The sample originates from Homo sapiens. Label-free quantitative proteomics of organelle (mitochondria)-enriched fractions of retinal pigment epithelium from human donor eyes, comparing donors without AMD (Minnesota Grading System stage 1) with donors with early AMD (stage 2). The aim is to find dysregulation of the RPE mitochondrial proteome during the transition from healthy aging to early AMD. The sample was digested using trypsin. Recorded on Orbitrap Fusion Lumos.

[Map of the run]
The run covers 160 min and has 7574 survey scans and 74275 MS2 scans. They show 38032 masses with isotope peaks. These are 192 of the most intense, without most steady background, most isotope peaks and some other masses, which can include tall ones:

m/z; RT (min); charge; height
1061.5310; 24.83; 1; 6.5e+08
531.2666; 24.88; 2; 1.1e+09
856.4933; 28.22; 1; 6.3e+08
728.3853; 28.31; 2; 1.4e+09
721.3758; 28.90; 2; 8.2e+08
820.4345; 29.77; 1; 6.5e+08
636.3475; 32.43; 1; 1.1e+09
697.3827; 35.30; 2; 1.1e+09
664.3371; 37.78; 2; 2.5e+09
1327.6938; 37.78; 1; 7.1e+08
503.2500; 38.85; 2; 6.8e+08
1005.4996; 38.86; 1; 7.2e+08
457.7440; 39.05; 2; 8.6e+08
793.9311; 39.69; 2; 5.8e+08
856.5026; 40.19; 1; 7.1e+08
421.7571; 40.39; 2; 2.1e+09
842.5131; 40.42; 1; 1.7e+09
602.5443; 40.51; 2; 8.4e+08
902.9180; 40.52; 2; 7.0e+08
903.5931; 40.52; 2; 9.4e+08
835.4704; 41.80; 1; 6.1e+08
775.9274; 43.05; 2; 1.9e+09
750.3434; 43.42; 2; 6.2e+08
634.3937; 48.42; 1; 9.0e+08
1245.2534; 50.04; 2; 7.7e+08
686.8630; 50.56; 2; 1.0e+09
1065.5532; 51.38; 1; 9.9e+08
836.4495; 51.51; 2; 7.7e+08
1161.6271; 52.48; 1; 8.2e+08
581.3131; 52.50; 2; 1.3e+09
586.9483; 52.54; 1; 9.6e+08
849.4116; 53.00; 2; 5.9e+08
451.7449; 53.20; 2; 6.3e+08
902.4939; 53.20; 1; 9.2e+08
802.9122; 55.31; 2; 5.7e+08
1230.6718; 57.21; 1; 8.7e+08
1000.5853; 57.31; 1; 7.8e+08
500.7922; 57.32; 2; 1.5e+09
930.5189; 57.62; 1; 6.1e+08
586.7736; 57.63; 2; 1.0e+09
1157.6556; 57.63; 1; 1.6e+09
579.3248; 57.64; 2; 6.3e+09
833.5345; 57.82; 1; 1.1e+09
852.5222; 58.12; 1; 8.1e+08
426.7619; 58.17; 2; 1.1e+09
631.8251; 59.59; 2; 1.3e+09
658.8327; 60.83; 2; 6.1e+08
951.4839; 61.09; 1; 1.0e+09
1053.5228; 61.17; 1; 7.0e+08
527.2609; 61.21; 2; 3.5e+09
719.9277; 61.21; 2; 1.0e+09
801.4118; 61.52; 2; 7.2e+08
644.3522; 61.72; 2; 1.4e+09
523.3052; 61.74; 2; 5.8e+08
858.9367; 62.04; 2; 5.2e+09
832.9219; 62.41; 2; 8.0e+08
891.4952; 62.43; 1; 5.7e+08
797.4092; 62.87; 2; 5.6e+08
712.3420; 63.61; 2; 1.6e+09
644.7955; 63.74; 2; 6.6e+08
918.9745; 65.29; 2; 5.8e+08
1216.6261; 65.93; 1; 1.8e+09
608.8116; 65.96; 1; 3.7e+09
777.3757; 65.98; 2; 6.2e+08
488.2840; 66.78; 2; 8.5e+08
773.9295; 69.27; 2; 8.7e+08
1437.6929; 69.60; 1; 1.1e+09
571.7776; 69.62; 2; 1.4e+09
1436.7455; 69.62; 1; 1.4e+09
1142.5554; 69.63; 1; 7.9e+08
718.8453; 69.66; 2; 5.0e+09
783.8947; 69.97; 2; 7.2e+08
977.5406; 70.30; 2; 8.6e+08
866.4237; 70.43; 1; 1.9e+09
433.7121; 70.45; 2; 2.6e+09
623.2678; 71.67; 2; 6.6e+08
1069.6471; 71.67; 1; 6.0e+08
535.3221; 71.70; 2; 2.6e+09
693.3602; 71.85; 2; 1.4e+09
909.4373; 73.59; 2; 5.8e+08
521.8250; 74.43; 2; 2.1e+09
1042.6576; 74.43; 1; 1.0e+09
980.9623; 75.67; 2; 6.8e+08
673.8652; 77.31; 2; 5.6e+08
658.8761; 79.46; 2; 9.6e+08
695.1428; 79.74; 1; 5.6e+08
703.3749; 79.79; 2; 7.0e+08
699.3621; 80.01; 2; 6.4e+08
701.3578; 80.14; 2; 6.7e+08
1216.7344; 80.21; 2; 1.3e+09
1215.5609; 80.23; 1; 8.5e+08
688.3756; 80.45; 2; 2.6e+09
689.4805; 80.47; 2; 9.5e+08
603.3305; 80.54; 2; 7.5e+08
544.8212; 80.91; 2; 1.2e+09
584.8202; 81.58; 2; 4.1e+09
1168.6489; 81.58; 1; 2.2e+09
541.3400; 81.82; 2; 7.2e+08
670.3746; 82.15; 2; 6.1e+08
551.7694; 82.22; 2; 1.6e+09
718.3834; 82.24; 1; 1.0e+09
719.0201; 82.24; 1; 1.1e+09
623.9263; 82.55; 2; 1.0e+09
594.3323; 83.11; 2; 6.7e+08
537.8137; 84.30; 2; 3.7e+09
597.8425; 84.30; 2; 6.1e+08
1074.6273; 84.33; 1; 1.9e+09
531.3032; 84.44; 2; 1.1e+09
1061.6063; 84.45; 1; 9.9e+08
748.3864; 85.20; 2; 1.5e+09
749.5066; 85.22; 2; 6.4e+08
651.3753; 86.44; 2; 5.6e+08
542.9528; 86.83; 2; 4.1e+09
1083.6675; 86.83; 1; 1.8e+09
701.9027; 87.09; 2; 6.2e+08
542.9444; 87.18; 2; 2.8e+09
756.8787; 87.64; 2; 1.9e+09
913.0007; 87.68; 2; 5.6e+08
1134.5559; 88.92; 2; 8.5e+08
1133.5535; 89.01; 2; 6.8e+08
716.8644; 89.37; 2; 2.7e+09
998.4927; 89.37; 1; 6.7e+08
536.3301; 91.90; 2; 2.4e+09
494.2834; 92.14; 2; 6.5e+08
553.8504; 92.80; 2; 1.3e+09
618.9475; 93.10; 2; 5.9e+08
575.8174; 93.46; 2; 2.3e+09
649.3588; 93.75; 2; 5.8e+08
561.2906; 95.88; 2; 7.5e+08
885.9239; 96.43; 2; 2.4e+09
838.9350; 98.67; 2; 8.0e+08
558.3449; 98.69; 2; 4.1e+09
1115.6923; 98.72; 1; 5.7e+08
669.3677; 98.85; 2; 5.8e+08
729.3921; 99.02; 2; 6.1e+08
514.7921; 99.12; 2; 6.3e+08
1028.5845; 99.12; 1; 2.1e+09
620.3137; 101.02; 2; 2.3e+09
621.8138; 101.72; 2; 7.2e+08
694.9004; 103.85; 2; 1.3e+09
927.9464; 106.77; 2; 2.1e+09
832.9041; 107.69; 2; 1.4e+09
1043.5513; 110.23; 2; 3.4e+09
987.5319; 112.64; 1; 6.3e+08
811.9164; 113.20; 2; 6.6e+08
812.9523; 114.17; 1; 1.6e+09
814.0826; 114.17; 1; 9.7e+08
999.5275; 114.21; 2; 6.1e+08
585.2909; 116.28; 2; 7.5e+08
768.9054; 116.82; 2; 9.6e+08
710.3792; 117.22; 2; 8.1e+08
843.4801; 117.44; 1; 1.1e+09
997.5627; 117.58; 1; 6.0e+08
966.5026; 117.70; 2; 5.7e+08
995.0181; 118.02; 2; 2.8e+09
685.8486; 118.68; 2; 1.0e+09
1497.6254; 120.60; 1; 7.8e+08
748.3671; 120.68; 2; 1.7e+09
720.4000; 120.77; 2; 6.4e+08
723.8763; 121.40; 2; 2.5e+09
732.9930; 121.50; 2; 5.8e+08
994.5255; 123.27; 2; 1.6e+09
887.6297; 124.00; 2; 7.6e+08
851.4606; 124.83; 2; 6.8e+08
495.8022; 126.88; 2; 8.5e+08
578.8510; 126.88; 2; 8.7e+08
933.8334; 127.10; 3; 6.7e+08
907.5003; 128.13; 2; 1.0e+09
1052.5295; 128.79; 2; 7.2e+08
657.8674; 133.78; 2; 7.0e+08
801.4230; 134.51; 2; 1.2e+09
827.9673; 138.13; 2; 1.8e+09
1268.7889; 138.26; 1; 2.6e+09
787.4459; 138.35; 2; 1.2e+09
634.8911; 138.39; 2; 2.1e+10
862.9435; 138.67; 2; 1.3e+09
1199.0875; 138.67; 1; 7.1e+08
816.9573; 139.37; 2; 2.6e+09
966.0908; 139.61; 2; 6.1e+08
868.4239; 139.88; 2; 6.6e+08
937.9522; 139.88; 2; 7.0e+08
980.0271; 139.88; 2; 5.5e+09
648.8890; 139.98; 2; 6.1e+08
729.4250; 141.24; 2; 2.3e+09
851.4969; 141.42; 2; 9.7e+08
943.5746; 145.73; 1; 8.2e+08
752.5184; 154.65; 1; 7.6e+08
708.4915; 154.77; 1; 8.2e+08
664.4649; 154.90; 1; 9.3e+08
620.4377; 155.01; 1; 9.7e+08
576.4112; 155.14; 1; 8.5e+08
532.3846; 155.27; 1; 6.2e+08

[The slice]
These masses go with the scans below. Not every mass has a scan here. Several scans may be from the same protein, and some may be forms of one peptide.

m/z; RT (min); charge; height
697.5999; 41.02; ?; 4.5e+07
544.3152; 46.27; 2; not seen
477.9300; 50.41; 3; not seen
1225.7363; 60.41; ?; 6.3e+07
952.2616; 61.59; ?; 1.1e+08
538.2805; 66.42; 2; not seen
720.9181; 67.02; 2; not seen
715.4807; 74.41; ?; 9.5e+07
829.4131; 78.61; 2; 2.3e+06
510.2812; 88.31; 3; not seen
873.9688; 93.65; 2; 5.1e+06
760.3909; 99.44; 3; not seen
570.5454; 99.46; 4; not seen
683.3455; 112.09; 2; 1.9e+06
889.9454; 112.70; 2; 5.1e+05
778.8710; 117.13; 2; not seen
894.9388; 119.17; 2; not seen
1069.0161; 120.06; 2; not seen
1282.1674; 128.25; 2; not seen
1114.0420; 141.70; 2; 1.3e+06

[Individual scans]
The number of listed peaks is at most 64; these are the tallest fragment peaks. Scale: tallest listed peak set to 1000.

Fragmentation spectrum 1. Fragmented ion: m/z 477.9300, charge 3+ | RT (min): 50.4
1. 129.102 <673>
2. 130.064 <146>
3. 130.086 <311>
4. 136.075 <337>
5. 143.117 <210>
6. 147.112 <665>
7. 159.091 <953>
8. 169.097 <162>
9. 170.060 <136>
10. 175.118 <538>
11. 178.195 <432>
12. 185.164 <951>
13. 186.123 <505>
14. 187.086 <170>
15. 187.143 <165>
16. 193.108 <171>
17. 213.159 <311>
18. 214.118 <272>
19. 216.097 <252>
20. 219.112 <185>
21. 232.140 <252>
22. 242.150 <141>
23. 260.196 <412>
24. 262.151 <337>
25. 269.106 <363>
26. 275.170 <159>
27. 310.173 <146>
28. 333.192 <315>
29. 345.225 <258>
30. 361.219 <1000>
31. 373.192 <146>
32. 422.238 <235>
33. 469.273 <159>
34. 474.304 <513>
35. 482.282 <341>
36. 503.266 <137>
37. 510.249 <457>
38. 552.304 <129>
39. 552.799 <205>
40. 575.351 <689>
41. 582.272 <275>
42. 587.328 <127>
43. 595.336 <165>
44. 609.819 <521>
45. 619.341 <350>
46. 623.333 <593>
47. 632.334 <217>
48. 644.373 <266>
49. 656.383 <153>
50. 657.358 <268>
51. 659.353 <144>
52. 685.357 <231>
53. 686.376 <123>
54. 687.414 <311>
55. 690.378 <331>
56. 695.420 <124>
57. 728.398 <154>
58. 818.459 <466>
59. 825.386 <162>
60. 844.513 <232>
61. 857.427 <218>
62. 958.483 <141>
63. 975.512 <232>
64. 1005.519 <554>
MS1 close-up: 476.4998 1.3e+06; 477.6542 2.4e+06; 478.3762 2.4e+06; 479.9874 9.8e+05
Peptide call: TNLKAEAETLVSR
Certainty: firm
Other contenders: n/a
From: Choline dehydrogenase, mitochondrial (CHDH, Q8NE62)
Assignments: 175.118 is y1 | 216.097 is b2 | 262.151 is y2 | 361.219 is y3 | 474.304 is y4 | 552.304 is y10²⁺ | 575.351 is y5 | 657.358 is b6 | 686.376 is y6-H2O | 728.398 is b7 | 857.427 is b8 | 958.483 is b9 | 975.512 is y9

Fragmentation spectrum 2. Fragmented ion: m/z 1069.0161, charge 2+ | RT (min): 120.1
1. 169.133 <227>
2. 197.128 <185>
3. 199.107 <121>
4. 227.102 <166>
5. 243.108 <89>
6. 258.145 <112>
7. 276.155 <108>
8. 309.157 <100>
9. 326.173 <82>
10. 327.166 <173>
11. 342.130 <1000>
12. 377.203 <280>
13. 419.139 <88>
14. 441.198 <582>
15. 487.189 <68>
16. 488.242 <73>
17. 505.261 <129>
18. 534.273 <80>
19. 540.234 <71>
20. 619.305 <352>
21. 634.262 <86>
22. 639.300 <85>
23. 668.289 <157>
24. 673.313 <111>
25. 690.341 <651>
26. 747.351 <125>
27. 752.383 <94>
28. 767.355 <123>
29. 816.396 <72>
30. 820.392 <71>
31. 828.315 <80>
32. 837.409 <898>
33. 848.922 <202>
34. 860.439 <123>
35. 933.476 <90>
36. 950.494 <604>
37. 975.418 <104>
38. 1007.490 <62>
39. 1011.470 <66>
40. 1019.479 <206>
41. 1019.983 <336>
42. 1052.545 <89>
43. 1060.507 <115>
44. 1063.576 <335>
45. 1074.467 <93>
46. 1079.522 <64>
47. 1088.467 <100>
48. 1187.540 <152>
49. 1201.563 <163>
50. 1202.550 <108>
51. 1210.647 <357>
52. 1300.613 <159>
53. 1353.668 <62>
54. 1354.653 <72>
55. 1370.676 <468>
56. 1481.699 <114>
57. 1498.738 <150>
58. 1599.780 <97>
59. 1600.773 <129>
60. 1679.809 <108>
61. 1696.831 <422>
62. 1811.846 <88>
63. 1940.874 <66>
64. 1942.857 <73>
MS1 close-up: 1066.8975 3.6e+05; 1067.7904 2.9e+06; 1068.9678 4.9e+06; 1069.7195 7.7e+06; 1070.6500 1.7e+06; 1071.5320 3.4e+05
Peptide call: VPEDPTQC(+57.02)FLLFANQTEK
Certainty: firm
Other contenders: n/a
From: NADH-cytochrome b5 reductase 1 (CYB5R1, Q9UHQ9)
Assignments: 169.133 is a2 | 197.128 is b2 | 199.107 is internal PT | 227.102 is internal PE | 243.108 is internal NQ | 258.145 is y2-H2O | 276.155 is y2 | 309.157 is internal PTQ-H2O | 326.173 is b3 | 327.166 is internal PTQ | 342.130 is internal PED | 377.203 is y3 | 441.198 is b4 | 505.261 is y4 | 534.273 is internal C(+57.02)FLL | 619.305 is y5 | 634.262 is internal PTQC(+57.02)F | 639.300 is b6 | 668.289 is internal PEDPTQ | 673.313 is y6-NH3 | 690.341 is y6 | 747.351 is internal PTQC(+57.02)FL | 767.355 is b7 | 837.409 is y7 | 848.922 is y14²⁺ | 950.494 is y8 | 1019.479 is y17²⁺ | 1019.983 is y17²⁺ isotope | 1060.507 is precursor-NH3²⁺ | 1063.576 is y9 | 1187.540 is b10 | 1210.647 is y10 | 1300.613 is b11 | 1370.676 is y11 | 1481.699 is y12-NH3 | 1498.738 is y12 | 1599.780 is y13 | 1600.773 is y13 isotope | 1679.809 is y14-NH3 | 1696.831 is y14 | 1811.846 is y15

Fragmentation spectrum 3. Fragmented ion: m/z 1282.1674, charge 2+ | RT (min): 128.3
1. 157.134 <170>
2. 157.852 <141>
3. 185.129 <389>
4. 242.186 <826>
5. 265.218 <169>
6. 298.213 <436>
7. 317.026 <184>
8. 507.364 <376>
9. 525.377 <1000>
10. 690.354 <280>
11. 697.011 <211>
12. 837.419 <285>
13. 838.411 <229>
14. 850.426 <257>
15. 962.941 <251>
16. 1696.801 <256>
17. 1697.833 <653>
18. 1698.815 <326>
Peptide call: AILKVPEDPTQC(+57.02)FLLFANQTEK at M+1
Certainty: tentative
Other contenders: n/a
From: NADH-cytochrome b5 reductase 1 (CYB5R1, Q9UHQ9), if the peptide is right
Assignments: 157.134 is a2 | 185.129 is b2 | 242.186 is internal LK | 298.213 is b3 | 507.364 is b5-H2O | 525.377 is b5 | 690.354 is y6 | 837.419 is y7

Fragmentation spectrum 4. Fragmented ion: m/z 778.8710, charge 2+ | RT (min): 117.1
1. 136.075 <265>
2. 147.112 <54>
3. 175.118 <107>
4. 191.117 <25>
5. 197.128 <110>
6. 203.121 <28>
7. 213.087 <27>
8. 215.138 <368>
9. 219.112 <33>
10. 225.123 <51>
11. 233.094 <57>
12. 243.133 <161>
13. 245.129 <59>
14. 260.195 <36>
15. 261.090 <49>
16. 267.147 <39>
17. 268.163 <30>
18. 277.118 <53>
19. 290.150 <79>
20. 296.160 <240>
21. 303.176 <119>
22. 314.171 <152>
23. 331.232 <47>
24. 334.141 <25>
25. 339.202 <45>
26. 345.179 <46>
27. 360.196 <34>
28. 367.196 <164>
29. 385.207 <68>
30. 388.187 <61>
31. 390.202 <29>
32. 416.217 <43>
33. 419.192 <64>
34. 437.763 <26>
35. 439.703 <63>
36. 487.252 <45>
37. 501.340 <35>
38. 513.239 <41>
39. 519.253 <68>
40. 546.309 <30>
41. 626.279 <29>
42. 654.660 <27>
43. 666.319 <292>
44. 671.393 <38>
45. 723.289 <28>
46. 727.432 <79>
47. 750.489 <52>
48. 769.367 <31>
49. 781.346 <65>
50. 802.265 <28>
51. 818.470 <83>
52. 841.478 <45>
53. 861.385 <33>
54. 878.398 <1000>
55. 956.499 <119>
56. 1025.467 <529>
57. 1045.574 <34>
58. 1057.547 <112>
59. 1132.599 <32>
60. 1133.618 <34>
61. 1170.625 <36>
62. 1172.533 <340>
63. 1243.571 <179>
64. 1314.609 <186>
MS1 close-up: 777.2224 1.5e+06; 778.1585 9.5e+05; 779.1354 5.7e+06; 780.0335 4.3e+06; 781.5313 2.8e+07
Peptide call: EIAAFFPDFSEQR
Certainty: firm
Other contenders: n/a
From: Nucleoside diphosphate kinase 6 (NME6, O75414)
Assignments: 175.118 is y1 | 191.117 is internal AF-CO | 213.087 is internal PD | 215.138 is a2 | 219.112 is internal AF | 225.123 is b2-H2O | 243.133 is b2 | 245.129 is internal FP | 290.150 is internal AAF | 296.160 is b3-H2O | 303.176 is y2 | 314.171 is b3 | 367.196 is b4-H2O | 385.207 is b4 | 439.703 is y7²⁺ | 513.239 is y8²⁺ | 519.253 is y4 | 666.319 is y5 | 781.346 is y6 | 878.398 is y7 | 1025.467 is y8 | 1172.533 is y9 | 1243.571 is y10 | 1314.609 is y11

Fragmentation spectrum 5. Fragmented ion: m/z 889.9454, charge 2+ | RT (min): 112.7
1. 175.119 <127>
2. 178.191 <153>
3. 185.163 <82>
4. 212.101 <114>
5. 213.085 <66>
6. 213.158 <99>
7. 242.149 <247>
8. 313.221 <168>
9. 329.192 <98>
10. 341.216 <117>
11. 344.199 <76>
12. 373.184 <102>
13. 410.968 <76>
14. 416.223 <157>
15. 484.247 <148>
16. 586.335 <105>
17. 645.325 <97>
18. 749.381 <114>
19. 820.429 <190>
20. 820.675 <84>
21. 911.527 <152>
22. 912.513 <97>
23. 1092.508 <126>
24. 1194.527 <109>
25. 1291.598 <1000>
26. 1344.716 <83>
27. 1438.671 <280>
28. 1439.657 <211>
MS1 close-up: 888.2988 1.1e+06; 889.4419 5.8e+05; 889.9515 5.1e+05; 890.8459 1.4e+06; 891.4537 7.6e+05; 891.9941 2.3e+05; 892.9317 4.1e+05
Peptide call: AGLVFPNMEAYAVSPGR
Certainty: firm
Other contenders: n/a
From: Alpha-N-acetylgalactosaminide alpha-2,6-sialyltransferase 6 (ST6GALNAC6, Q969X2)
Assignments: 175.119 is y1 | 185.163 is internal LV-CO | 212.101 is internal PN | 213.158 is internal LV | 242.149 is b3 | 313.221 is a4 | 329.192 is y3 | 341.216 is b4 | 416.223 is y4 | 586.335 is y6 | 749.381 is y7 | 820.429 is y8 | 1291.598 is y12 | 1438.671 is y13

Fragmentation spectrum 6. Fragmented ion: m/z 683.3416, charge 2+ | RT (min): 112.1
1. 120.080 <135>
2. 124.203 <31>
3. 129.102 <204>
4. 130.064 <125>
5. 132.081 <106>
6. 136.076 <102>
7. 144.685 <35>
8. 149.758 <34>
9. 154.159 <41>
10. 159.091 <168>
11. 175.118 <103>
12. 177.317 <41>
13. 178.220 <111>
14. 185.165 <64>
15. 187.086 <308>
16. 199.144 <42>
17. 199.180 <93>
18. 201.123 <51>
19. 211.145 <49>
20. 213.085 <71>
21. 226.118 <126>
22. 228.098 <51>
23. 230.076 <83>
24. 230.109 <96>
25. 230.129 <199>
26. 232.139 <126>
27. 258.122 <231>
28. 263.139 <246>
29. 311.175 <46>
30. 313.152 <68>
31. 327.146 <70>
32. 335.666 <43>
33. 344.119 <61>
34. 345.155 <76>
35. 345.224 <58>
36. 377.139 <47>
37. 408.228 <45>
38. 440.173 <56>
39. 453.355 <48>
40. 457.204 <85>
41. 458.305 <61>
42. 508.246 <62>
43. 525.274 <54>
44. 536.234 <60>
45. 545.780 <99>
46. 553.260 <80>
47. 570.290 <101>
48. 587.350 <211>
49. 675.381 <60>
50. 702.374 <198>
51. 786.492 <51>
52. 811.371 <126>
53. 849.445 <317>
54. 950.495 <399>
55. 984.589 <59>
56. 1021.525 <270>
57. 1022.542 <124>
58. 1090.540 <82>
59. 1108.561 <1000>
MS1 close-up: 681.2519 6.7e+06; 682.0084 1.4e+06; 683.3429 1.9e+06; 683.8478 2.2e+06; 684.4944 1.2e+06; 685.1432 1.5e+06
Peptide call: AWSATFDELIGR
Certainty: firm
Other contenders: n/a
From: High affinity cationic amino acid transporter 1 (SLC7A1, P30825)
Assignments: 120.080 is F immonium | 159.091 is W immonium | 175.118 is y1 | 230.129 is a2 | 232.139 is y2 | 258.122 is b2 | 327.146 is b3-H2O | 345.155 is b3 | 345.224 is y3 | 458.305 is y4 | 545.780 is y10-H2O²⁺ | 587.350 is y5 | 702.374 is y6 | 849.445 is y7 | 950.495 is y8 | 1021.525 is y9 | 1090.540 is y10-H2O | 1108.561 is y10

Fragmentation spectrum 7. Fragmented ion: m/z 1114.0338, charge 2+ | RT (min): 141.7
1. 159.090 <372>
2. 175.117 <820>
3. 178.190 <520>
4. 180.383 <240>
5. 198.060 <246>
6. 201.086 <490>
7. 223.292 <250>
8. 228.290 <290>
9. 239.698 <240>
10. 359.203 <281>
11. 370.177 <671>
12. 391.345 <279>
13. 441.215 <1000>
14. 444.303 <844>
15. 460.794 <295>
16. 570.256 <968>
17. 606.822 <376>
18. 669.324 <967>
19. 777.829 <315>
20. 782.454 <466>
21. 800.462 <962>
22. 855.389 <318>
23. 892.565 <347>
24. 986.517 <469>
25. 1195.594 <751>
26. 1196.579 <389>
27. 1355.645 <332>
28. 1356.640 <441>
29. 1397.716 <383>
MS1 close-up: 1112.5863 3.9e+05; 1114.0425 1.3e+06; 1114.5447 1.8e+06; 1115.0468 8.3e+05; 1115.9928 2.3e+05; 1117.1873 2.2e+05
Peptide call: C(+39.99)LIAEVWC(+57.02)PEADLQDLRR
Certainty: tentative
Other contenders: n/a
From: V-type proton ATPase 116 kDa subunit a 2 (ATP6V0A2, Q9Y487), if the peptide is right
Assignments: 159.090 is W immonium | 175.117 is y1 | 201.086 is internal AE | 370.177 is b3 | 441.215 is b4 | 444.303 is y3 | 570.256 is b5 | 606.822 is y10²⁺ | 669.324 is b6 | 782.454 is y6-H2O | 800.462 is y6 | 855.389 is b7 | 986.517 is y8 | 1195.594 is y10-NH3 | 1355.645 is y11-NH3 | 1356.640 is y11-NH3 isotope

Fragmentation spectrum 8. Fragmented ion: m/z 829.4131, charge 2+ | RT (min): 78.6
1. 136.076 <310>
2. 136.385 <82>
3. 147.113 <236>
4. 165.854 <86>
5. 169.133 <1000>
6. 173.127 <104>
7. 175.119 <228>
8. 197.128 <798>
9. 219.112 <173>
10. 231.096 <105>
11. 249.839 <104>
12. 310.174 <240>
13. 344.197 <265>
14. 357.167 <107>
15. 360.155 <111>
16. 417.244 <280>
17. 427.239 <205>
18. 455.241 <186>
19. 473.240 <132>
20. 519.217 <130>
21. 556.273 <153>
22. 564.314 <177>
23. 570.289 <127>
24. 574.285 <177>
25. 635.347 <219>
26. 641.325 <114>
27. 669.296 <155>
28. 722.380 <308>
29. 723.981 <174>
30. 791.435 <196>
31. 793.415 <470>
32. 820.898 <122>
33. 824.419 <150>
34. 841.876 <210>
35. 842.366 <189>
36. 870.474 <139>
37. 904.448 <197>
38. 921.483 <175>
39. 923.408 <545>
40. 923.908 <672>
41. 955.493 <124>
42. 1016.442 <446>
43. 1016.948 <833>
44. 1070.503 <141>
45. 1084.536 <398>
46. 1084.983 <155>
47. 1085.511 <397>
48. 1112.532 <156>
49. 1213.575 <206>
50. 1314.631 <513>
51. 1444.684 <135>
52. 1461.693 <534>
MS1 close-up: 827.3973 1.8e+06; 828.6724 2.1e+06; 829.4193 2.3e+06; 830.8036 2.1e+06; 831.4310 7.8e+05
Peptide call: PVFTEYQASAFGNVK
Certainty: firm
Other contenders: n/a
From: Rho-related BTB domain-containing protein 3 (RHOBTB3, O94955)
Assignments: 136.076 is Y immonium | 147.113 is y1 | 169.133 is a2 | 197.128 is b2 | 219.112 is internal AF | 231.096 is internal TE | 344.197 is b3 | 417.244 is y4 | 427.239 is b4-H2O | 556.273 is b5-H2O | 564.314 is y5 | 574.285 is b5 | 635.347 is y6 | 722.380 is y7 | 793.415 is y8 | 820.898 is precursor-NH3²⁺ | 904.448 is y9-NH3 | 921.483 is y9 | 1084.536 is y10 | 1213.575 is y11 | 1314.631 is y12 | 1444.684 is y13-NH3 | 1461.693 is y13

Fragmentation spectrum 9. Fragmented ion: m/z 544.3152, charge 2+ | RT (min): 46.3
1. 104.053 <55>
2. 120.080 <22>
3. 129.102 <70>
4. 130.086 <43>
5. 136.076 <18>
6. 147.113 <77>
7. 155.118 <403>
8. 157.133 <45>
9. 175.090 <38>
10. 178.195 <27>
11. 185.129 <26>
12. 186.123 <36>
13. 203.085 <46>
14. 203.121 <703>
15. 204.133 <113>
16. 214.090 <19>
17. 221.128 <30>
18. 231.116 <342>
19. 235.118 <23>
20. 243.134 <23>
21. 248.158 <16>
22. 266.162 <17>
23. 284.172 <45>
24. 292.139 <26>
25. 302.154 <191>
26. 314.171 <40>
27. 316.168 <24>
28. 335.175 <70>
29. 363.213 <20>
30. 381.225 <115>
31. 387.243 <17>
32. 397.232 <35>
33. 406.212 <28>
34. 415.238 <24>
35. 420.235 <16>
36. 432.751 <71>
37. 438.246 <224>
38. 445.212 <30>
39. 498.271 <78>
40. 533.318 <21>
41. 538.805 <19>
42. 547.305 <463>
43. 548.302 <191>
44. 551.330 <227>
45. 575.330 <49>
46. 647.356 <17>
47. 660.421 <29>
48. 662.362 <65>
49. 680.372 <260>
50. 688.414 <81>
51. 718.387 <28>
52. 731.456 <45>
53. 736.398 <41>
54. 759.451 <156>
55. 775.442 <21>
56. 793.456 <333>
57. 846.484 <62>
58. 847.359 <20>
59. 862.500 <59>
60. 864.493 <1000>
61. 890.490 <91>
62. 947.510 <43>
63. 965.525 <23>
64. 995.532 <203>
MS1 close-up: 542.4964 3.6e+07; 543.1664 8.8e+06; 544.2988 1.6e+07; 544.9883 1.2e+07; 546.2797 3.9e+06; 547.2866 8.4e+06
Peptide call: AGLALSKHYK
Certainty: good
Other contenders: AGLALSKYHK - speculative
The order of two neighbouring residues is in doubt.
From: Endonuclease 8-like 3 (NEIL3, Q8TAT5)
Assignments (first sequence): 129.102 is y1-H2O | 130.086 is y1-NH3 | 136.076 is Y immonium | 147.113 is y1 | 575.330 is y4 | 662.362 is y5 | 775.442 is y6 | 846.484 is y7

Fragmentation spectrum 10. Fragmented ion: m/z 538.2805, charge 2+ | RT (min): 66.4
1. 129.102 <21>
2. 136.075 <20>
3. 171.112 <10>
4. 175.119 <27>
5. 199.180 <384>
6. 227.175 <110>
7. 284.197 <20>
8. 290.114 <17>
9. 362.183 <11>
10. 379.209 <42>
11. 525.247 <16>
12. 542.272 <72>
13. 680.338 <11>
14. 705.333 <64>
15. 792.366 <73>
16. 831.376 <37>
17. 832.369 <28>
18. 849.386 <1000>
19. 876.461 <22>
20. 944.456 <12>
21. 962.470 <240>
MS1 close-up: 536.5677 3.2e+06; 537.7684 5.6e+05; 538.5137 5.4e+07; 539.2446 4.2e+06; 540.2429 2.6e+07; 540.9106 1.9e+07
Peptide call: ILGSYYGFR
Certainty: firm
Other contenders: n/a
From: Mitochondrial coenzyme A transporter SLC25A42 (SLC25A42, Q86VD7)
Assignments: 136.075 is Y immonium | 171.112 is internal LG | 175.119 is y1 | 199.180 is a2 | 227.175 is b2 | 284.197 is b3 | 362.183 is y3-NH3 | 379.209 is y3 | 525.247 is y4-NH3 | 542.272 is y4 | 705.333 is y5 | 792.366 is y6 | 831.376 is y7-H2O | 849.386 is y7 | 944.456 is y8-H2O | 962.470 is y8

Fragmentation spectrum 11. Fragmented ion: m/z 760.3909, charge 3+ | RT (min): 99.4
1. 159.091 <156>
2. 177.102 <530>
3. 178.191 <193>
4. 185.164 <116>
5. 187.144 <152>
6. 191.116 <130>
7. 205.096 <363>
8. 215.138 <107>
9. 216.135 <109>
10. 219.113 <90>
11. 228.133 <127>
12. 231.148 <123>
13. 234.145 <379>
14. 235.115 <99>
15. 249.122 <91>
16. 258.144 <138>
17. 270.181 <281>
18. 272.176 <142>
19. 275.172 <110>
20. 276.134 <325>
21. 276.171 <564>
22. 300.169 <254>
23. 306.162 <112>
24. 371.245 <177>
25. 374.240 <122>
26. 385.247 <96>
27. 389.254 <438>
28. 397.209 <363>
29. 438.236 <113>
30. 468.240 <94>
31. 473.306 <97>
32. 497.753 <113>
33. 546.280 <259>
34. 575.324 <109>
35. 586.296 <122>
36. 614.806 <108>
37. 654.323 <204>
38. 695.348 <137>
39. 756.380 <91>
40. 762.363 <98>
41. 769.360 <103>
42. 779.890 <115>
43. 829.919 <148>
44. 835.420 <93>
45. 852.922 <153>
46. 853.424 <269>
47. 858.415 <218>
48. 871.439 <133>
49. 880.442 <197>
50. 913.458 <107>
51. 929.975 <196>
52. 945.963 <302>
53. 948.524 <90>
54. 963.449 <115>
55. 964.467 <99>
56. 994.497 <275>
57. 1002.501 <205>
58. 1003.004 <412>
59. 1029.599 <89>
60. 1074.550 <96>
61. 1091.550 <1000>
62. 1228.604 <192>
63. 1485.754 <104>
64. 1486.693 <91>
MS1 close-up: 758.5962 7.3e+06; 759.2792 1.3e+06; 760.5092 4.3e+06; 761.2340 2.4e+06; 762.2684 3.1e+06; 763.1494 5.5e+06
Peptide call: FKLWFTLDHPPKDWAYSK
Certainty: firm
Other contenders: n/a
From: NADH-cytochrome b5 reductase 1 (CYB5R1, Q9UHQ9)
Assignments: 159.091 is W immonium | 187.144 is internal TL-CO | 215.138 is internal TL | 216.135 is y2-H2O | 234.145 is y2 | 249.122 is internal FT | 272.176 is internal LW-CO | 276.171 is b2 | 300.169 is internal LW | 371.245 is b3-H2O | 389.254 is b3 | 397.209 is y3 | 438.236 is internal PPKD | 468.240 is y4 | 497.753 is y8²⁺ | 546.280 is y9²⁺ | 586.296 is b9-NH3²⁺ | 614.806 is y10²⁺ | 654.323 is y5 | 695.348 is internal PPKDWA | 852.922 is y14²⁺ | 853.424 is y14²⁺ isotope | 945.963 is y15²⁺ | 994.497 is y8 | 1002.501 is y16²⁺ | 1003.004 is y16²⁺ isotope | 1091.550 is y9 | 1228.604 is y10

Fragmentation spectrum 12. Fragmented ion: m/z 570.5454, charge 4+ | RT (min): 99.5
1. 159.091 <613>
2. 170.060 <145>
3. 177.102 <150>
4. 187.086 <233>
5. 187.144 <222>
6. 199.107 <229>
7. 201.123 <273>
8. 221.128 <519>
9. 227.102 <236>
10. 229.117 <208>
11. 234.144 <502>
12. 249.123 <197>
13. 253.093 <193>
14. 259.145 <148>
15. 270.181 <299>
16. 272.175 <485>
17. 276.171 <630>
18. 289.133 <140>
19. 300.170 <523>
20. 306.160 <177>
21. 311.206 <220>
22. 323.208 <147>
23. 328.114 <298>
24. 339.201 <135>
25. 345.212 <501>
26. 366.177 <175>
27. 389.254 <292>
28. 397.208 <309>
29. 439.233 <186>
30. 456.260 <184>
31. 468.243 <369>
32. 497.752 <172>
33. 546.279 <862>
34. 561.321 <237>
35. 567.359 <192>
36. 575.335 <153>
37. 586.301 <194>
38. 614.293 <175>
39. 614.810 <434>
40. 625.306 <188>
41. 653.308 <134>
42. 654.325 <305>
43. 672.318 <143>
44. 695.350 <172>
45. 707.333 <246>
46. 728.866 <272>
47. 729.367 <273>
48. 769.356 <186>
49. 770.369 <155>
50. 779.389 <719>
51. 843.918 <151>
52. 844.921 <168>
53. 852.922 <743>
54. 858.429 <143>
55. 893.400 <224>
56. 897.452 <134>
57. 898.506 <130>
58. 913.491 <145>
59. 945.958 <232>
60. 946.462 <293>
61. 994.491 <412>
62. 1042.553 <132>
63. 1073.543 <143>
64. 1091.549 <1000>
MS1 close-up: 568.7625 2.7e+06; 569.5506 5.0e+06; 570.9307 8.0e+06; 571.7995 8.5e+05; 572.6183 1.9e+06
The same neutral mass as scan 11, in a different charge state and at about the same time. Shared peaks include scan 11's y5, y8, y8²⁺, y9, y9²⁺, y10²⁺, y14²⁺ and y15²⁺.
Peptide call: FKLWFTLDHPPKDWAYSK
Certainty: firm
Other contenders: n/a
From: NADH-cytochrome b5 reductase 1 (CYB5R1, Q9UHQ9)
Assignments: 159.091 is W immonium | 199.107 is y3²⁺ | 201.123 is internal LD-CO | 221.128 is internal FT-CO | 229.117 is internal LD | 234.144 is y2 | 249.123 is internal FT | 253.093 is internal DH | 259.145 is b2-NH3 | 272.175 is internal LW-CO | 276.171 is b2 | 300.170 is internal LW | 323.208 is internal PPK | 366.177 is internal LDH | 389.254 is b3 | 397.208 is y3 | 468.243 is y4 | 497.752 is y8²⁺ | 546.279 is y9²⁺ | 575.335 is b4 | 586.301 is b9-NH3²⁺ | 614.810 is y10²⁺ | 654.325 is y5 | 672.318 is y11²⁺ | 695.350 is internal PPKDWA | 728.866 is y12²⁺ | 729.367 is y12²⁺ isotope | 769.356 is y6 | 779.389 is y13²⁺ | 843.918 is y14-H2O²⁺ | 852.922 is y14²⁺ | 897.452 is y7 | 945.958 is y15²⁺ | 946.462 is y15²⁺ isotope | 994.491 is y8 | 1073.543 is y9-H2O | 1091.549 is y9

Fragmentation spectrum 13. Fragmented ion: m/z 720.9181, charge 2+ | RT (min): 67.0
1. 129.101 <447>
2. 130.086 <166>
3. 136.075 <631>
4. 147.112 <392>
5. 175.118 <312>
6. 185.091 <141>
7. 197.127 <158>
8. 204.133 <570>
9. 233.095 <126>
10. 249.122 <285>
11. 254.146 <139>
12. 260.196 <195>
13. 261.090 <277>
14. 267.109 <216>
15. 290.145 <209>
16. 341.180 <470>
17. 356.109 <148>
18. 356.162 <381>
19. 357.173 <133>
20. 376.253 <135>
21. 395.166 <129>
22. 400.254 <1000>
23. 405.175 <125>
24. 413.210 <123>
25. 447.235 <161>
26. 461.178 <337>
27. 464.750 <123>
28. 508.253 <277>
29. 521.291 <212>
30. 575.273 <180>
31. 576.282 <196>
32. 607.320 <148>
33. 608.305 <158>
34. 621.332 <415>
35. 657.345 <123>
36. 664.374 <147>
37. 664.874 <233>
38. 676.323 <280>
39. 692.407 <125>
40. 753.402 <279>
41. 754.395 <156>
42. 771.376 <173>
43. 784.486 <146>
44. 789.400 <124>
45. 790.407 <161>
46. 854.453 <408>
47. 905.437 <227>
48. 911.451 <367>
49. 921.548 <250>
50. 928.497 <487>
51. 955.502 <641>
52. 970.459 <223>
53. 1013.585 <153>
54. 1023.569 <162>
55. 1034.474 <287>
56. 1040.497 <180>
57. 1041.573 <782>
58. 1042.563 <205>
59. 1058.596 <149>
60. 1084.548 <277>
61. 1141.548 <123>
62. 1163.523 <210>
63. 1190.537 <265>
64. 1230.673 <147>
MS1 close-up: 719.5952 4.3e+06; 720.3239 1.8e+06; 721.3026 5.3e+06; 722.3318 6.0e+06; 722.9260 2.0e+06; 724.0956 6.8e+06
Peptide call: LPTAHHTLGLPVGK
Certainty: firm
Other contenders: n/a
From: NADH-cytochrome b5 reductase 1 (CYB5R1, Q9UHQ9)
Assignments: 129.101 is y1-H2O | 130.086 is y1-NH3 | 147.112 is y1 | 204.133 is y2 | 254.146 is internal PVG | 400.254 is y4 | 464.750 is b9²⁺ | 521.291 is b10²⁺ | 657.345 is b6 | 664.374 is y13²⁺ | 664.874 is y13²⁺ isotope | 784.486 is y8 | 921.548 is y9 | 928.497 is b9 | 1013.585 is a10 | 1023.569 is b10-H2O | 1041.573 is b10 | 1058.596 is y10 | 1230.673 is y12

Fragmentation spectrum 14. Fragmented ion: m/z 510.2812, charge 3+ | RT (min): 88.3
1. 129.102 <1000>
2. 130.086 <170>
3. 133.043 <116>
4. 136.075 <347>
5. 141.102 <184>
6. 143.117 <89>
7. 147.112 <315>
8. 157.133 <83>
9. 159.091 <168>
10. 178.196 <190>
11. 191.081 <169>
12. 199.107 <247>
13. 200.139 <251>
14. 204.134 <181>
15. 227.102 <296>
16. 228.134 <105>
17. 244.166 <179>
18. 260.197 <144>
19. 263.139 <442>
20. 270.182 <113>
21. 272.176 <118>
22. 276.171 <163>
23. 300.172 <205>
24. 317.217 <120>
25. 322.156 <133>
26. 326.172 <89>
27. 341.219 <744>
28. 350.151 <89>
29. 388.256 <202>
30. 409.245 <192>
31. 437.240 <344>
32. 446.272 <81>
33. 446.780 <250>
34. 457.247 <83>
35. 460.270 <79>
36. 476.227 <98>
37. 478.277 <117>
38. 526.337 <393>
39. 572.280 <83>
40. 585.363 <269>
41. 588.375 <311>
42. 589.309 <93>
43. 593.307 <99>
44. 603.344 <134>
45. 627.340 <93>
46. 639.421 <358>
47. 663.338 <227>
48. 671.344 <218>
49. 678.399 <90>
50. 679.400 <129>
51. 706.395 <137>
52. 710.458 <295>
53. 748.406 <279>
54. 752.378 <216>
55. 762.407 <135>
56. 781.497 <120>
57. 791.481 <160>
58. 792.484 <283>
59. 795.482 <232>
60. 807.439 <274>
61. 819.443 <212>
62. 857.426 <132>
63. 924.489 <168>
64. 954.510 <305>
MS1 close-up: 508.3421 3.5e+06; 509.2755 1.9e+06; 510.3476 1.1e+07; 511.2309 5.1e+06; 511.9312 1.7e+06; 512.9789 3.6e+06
Relative to scan 11, this peptide measures about 750.33 Da lighter. Recurring here: scan 11's b2. Moved by the same mass, divided by the ion's charge: scan 11's y8 to 244.166 (y2 here), y9 to 341.219 (y3 here), y10 to 478.277 (y4 here), y16²⁺ to 627.340 (y10²⁺ here).
Peptide call: FKLWFTLDHPPK
Certainty: firm
Other contenders: n/a
From: NADH-cytochrome b5 reductase 1 (CYB5R1, Q9UHQ9)
Assignments: 129.102 is y1-H2O | 130.086 is y1-NH3 | 147.112 is y1 | 159.091 is W immonium | 244.166 is y2 | 276.171 is b2 | 341.219 is y3 | 460.270 is y4-H2O | 478.277 is y4 | 593.307 is y5 | 627.340 is y10²⁺ | 706.395 is y6 | 807.439 is y7 | 954.510 is y8
Probable second peptide in the scan: KGGLIGLAAC(+57.02)SIALGK (3+), giving 204.134 is y2 | 317.217 is y3 | 388.256 is y4 | 526.337 is b6 | 588.375 is y6 | 639.421 is b7 | 710.458 is b8 | 748.406 is y7 | 781.497 is b9 | 819.443 is y8

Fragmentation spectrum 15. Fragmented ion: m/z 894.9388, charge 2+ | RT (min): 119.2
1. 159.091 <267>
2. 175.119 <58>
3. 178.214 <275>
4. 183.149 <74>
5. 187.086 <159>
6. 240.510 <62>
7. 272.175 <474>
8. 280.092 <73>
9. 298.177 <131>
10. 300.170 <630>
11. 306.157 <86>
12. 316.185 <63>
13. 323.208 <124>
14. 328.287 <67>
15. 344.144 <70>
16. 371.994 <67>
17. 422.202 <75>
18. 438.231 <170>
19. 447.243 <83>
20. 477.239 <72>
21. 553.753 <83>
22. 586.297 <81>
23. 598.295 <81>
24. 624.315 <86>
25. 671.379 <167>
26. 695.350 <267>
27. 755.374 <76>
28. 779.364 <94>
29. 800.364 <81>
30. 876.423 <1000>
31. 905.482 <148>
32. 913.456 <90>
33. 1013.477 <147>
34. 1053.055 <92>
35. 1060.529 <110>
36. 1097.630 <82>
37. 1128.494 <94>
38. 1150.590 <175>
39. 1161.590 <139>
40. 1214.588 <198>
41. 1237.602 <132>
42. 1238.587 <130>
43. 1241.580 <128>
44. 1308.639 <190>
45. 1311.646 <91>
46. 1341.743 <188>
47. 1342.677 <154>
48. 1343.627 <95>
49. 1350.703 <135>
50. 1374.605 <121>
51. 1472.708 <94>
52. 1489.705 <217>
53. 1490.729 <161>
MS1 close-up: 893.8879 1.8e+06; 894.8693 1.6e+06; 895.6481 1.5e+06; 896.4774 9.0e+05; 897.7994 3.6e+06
Peptide call: LWFTLDHPPKDWAY
Certainty: firm
Other contenders: n/a
From: NADH-cytochrome b5 reductase 1 (CYB5R1, Q9UHQ9)
Assignments: 159.091 is W immonium | 272.175 is a2 | 300.170 is b2 | 323.208 is internal PPK | 438.231 is internal PPKD | 447.243 is b3 | 598.295 is internal PKDWA | 624.315 is internal PPKDW | 695.350 is internal PPKDWA | 779.364 is y6 | 876.423 is y7 | 913.456 is b7 | 1013.477 is y8 | 1128.494 is y9 | 1241.580 is y10 | 1350.703 is b11 | 1472.708 is y12-NH3 | 1489.705 is y12

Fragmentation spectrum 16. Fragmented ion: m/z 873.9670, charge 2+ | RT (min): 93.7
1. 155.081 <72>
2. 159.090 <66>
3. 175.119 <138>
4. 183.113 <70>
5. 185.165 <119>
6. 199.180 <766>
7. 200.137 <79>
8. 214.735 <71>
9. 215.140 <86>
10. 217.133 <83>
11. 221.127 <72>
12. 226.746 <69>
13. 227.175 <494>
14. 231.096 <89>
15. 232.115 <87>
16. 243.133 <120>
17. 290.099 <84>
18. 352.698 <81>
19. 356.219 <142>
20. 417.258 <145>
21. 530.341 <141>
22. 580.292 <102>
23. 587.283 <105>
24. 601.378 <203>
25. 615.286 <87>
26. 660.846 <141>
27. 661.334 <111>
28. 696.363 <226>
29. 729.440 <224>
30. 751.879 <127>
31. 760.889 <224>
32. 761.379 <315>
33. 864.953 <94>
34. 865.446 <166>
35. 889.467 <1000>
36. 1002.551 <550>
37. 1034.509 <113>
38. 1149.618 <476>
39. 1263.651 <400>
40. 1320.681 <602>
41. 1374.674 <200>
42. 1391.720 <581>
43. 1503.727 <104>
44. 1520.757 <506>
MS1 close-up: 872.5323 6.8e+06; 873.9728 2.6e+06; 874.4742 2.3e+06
Peptide call: LLEAGNFIC(+57.02)QALNRK
Certainty: firm
Other contenders: n/a
From: Hydroxymethylglutaryl-CoA lyase, mitochondrial (HMGCL, P35914)
Assignments: 199.180 is a2 | 215.140 is internal LE-CO | 227.175 is b2 | 243.133 is internal LE | 356.219 is b3 | 417.258 is y3 | 530.341 is y4 | 601.378 is y5 | 660.846 is y11²⁺ | 696.363 is y12²⁺ | 729.440 is y6 | 751.879 is y13-H2O²⁺ | 760.889 is y13²⁺ | 865.446 is precursor-NH3²⁺ | 889.467 is y7 | 1002.551 is y8 | 1149.618 is y9 | 1263.651 is y10 | 1320.681 is y11 | 1391.720 is y12 | 1503.727 is y13-NH3 | 1520.757 is y13

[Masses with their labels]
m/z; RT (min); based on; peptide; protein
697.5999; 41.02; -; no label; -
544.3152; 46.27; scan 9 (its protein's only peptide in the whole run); AGLALSKHYK; NEIL3 (rests on one peptide)
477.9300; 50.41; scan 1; TNLKAEAETLVSR; CHDH
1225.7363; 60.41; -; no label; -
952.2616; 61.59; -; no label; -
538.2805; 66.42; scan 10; ILGSYYGFR; SLC25A42
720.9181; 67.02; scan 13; LPTAHHTLGLPVGK; CYB5R1
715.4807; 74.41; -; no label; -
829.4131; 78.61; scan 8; PVFTEYQASAFGNVK; RHOBTB3
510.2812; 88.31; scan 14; FKLWFTLDHPPK; CYB5R1
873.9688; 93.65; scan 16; LLEAGNFIC(+57.02)QALNRK; HMGCL
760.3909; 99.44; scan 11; FKLWFTLDHPPKDWAYSK; CYB5R1
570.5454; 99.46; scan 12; FKLWFTLDHPPKDWAYSK; CYB5R1
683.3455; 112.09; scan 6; AWSATFDELIGR; SLC7A1
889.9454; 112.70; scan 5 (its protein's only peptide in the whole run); AGLVFPNMEAYAVSPGR; ST6GALNAC6 (rests on one peptide)
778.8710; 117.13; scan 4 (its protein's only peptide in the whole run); EIAAFFPDFSEQR; NME6 (rests on one peptide)
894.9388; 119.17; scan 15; LWFTLDHPPKDWAY; CYB5R1
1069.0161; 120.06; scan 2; VPEDPTQC(+57.02)FLLFANQTEK; CYB5R1
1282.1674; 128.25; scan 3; AILKVPEDPTQC(+57.02)FLLFANQTEK at M+1 (uncertain); CYB5R1, if the peptide is right
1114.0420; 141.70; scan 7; C(+39.99)LIAEVWC(+57.02)PEADLQDLRR (only a guess); ATP6V0A2, if the peptide is right

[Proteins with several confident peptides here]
- Scans 2, 11, 12, 13, 14 and 15: 5 peptides of NADH-cytochrome b5 reductase 1 (CYB5R1, Q9UHQ9). These scans cover residues 68-81, 201-218 and 237-254 of its 305 residues. Scan 3 may belong here too.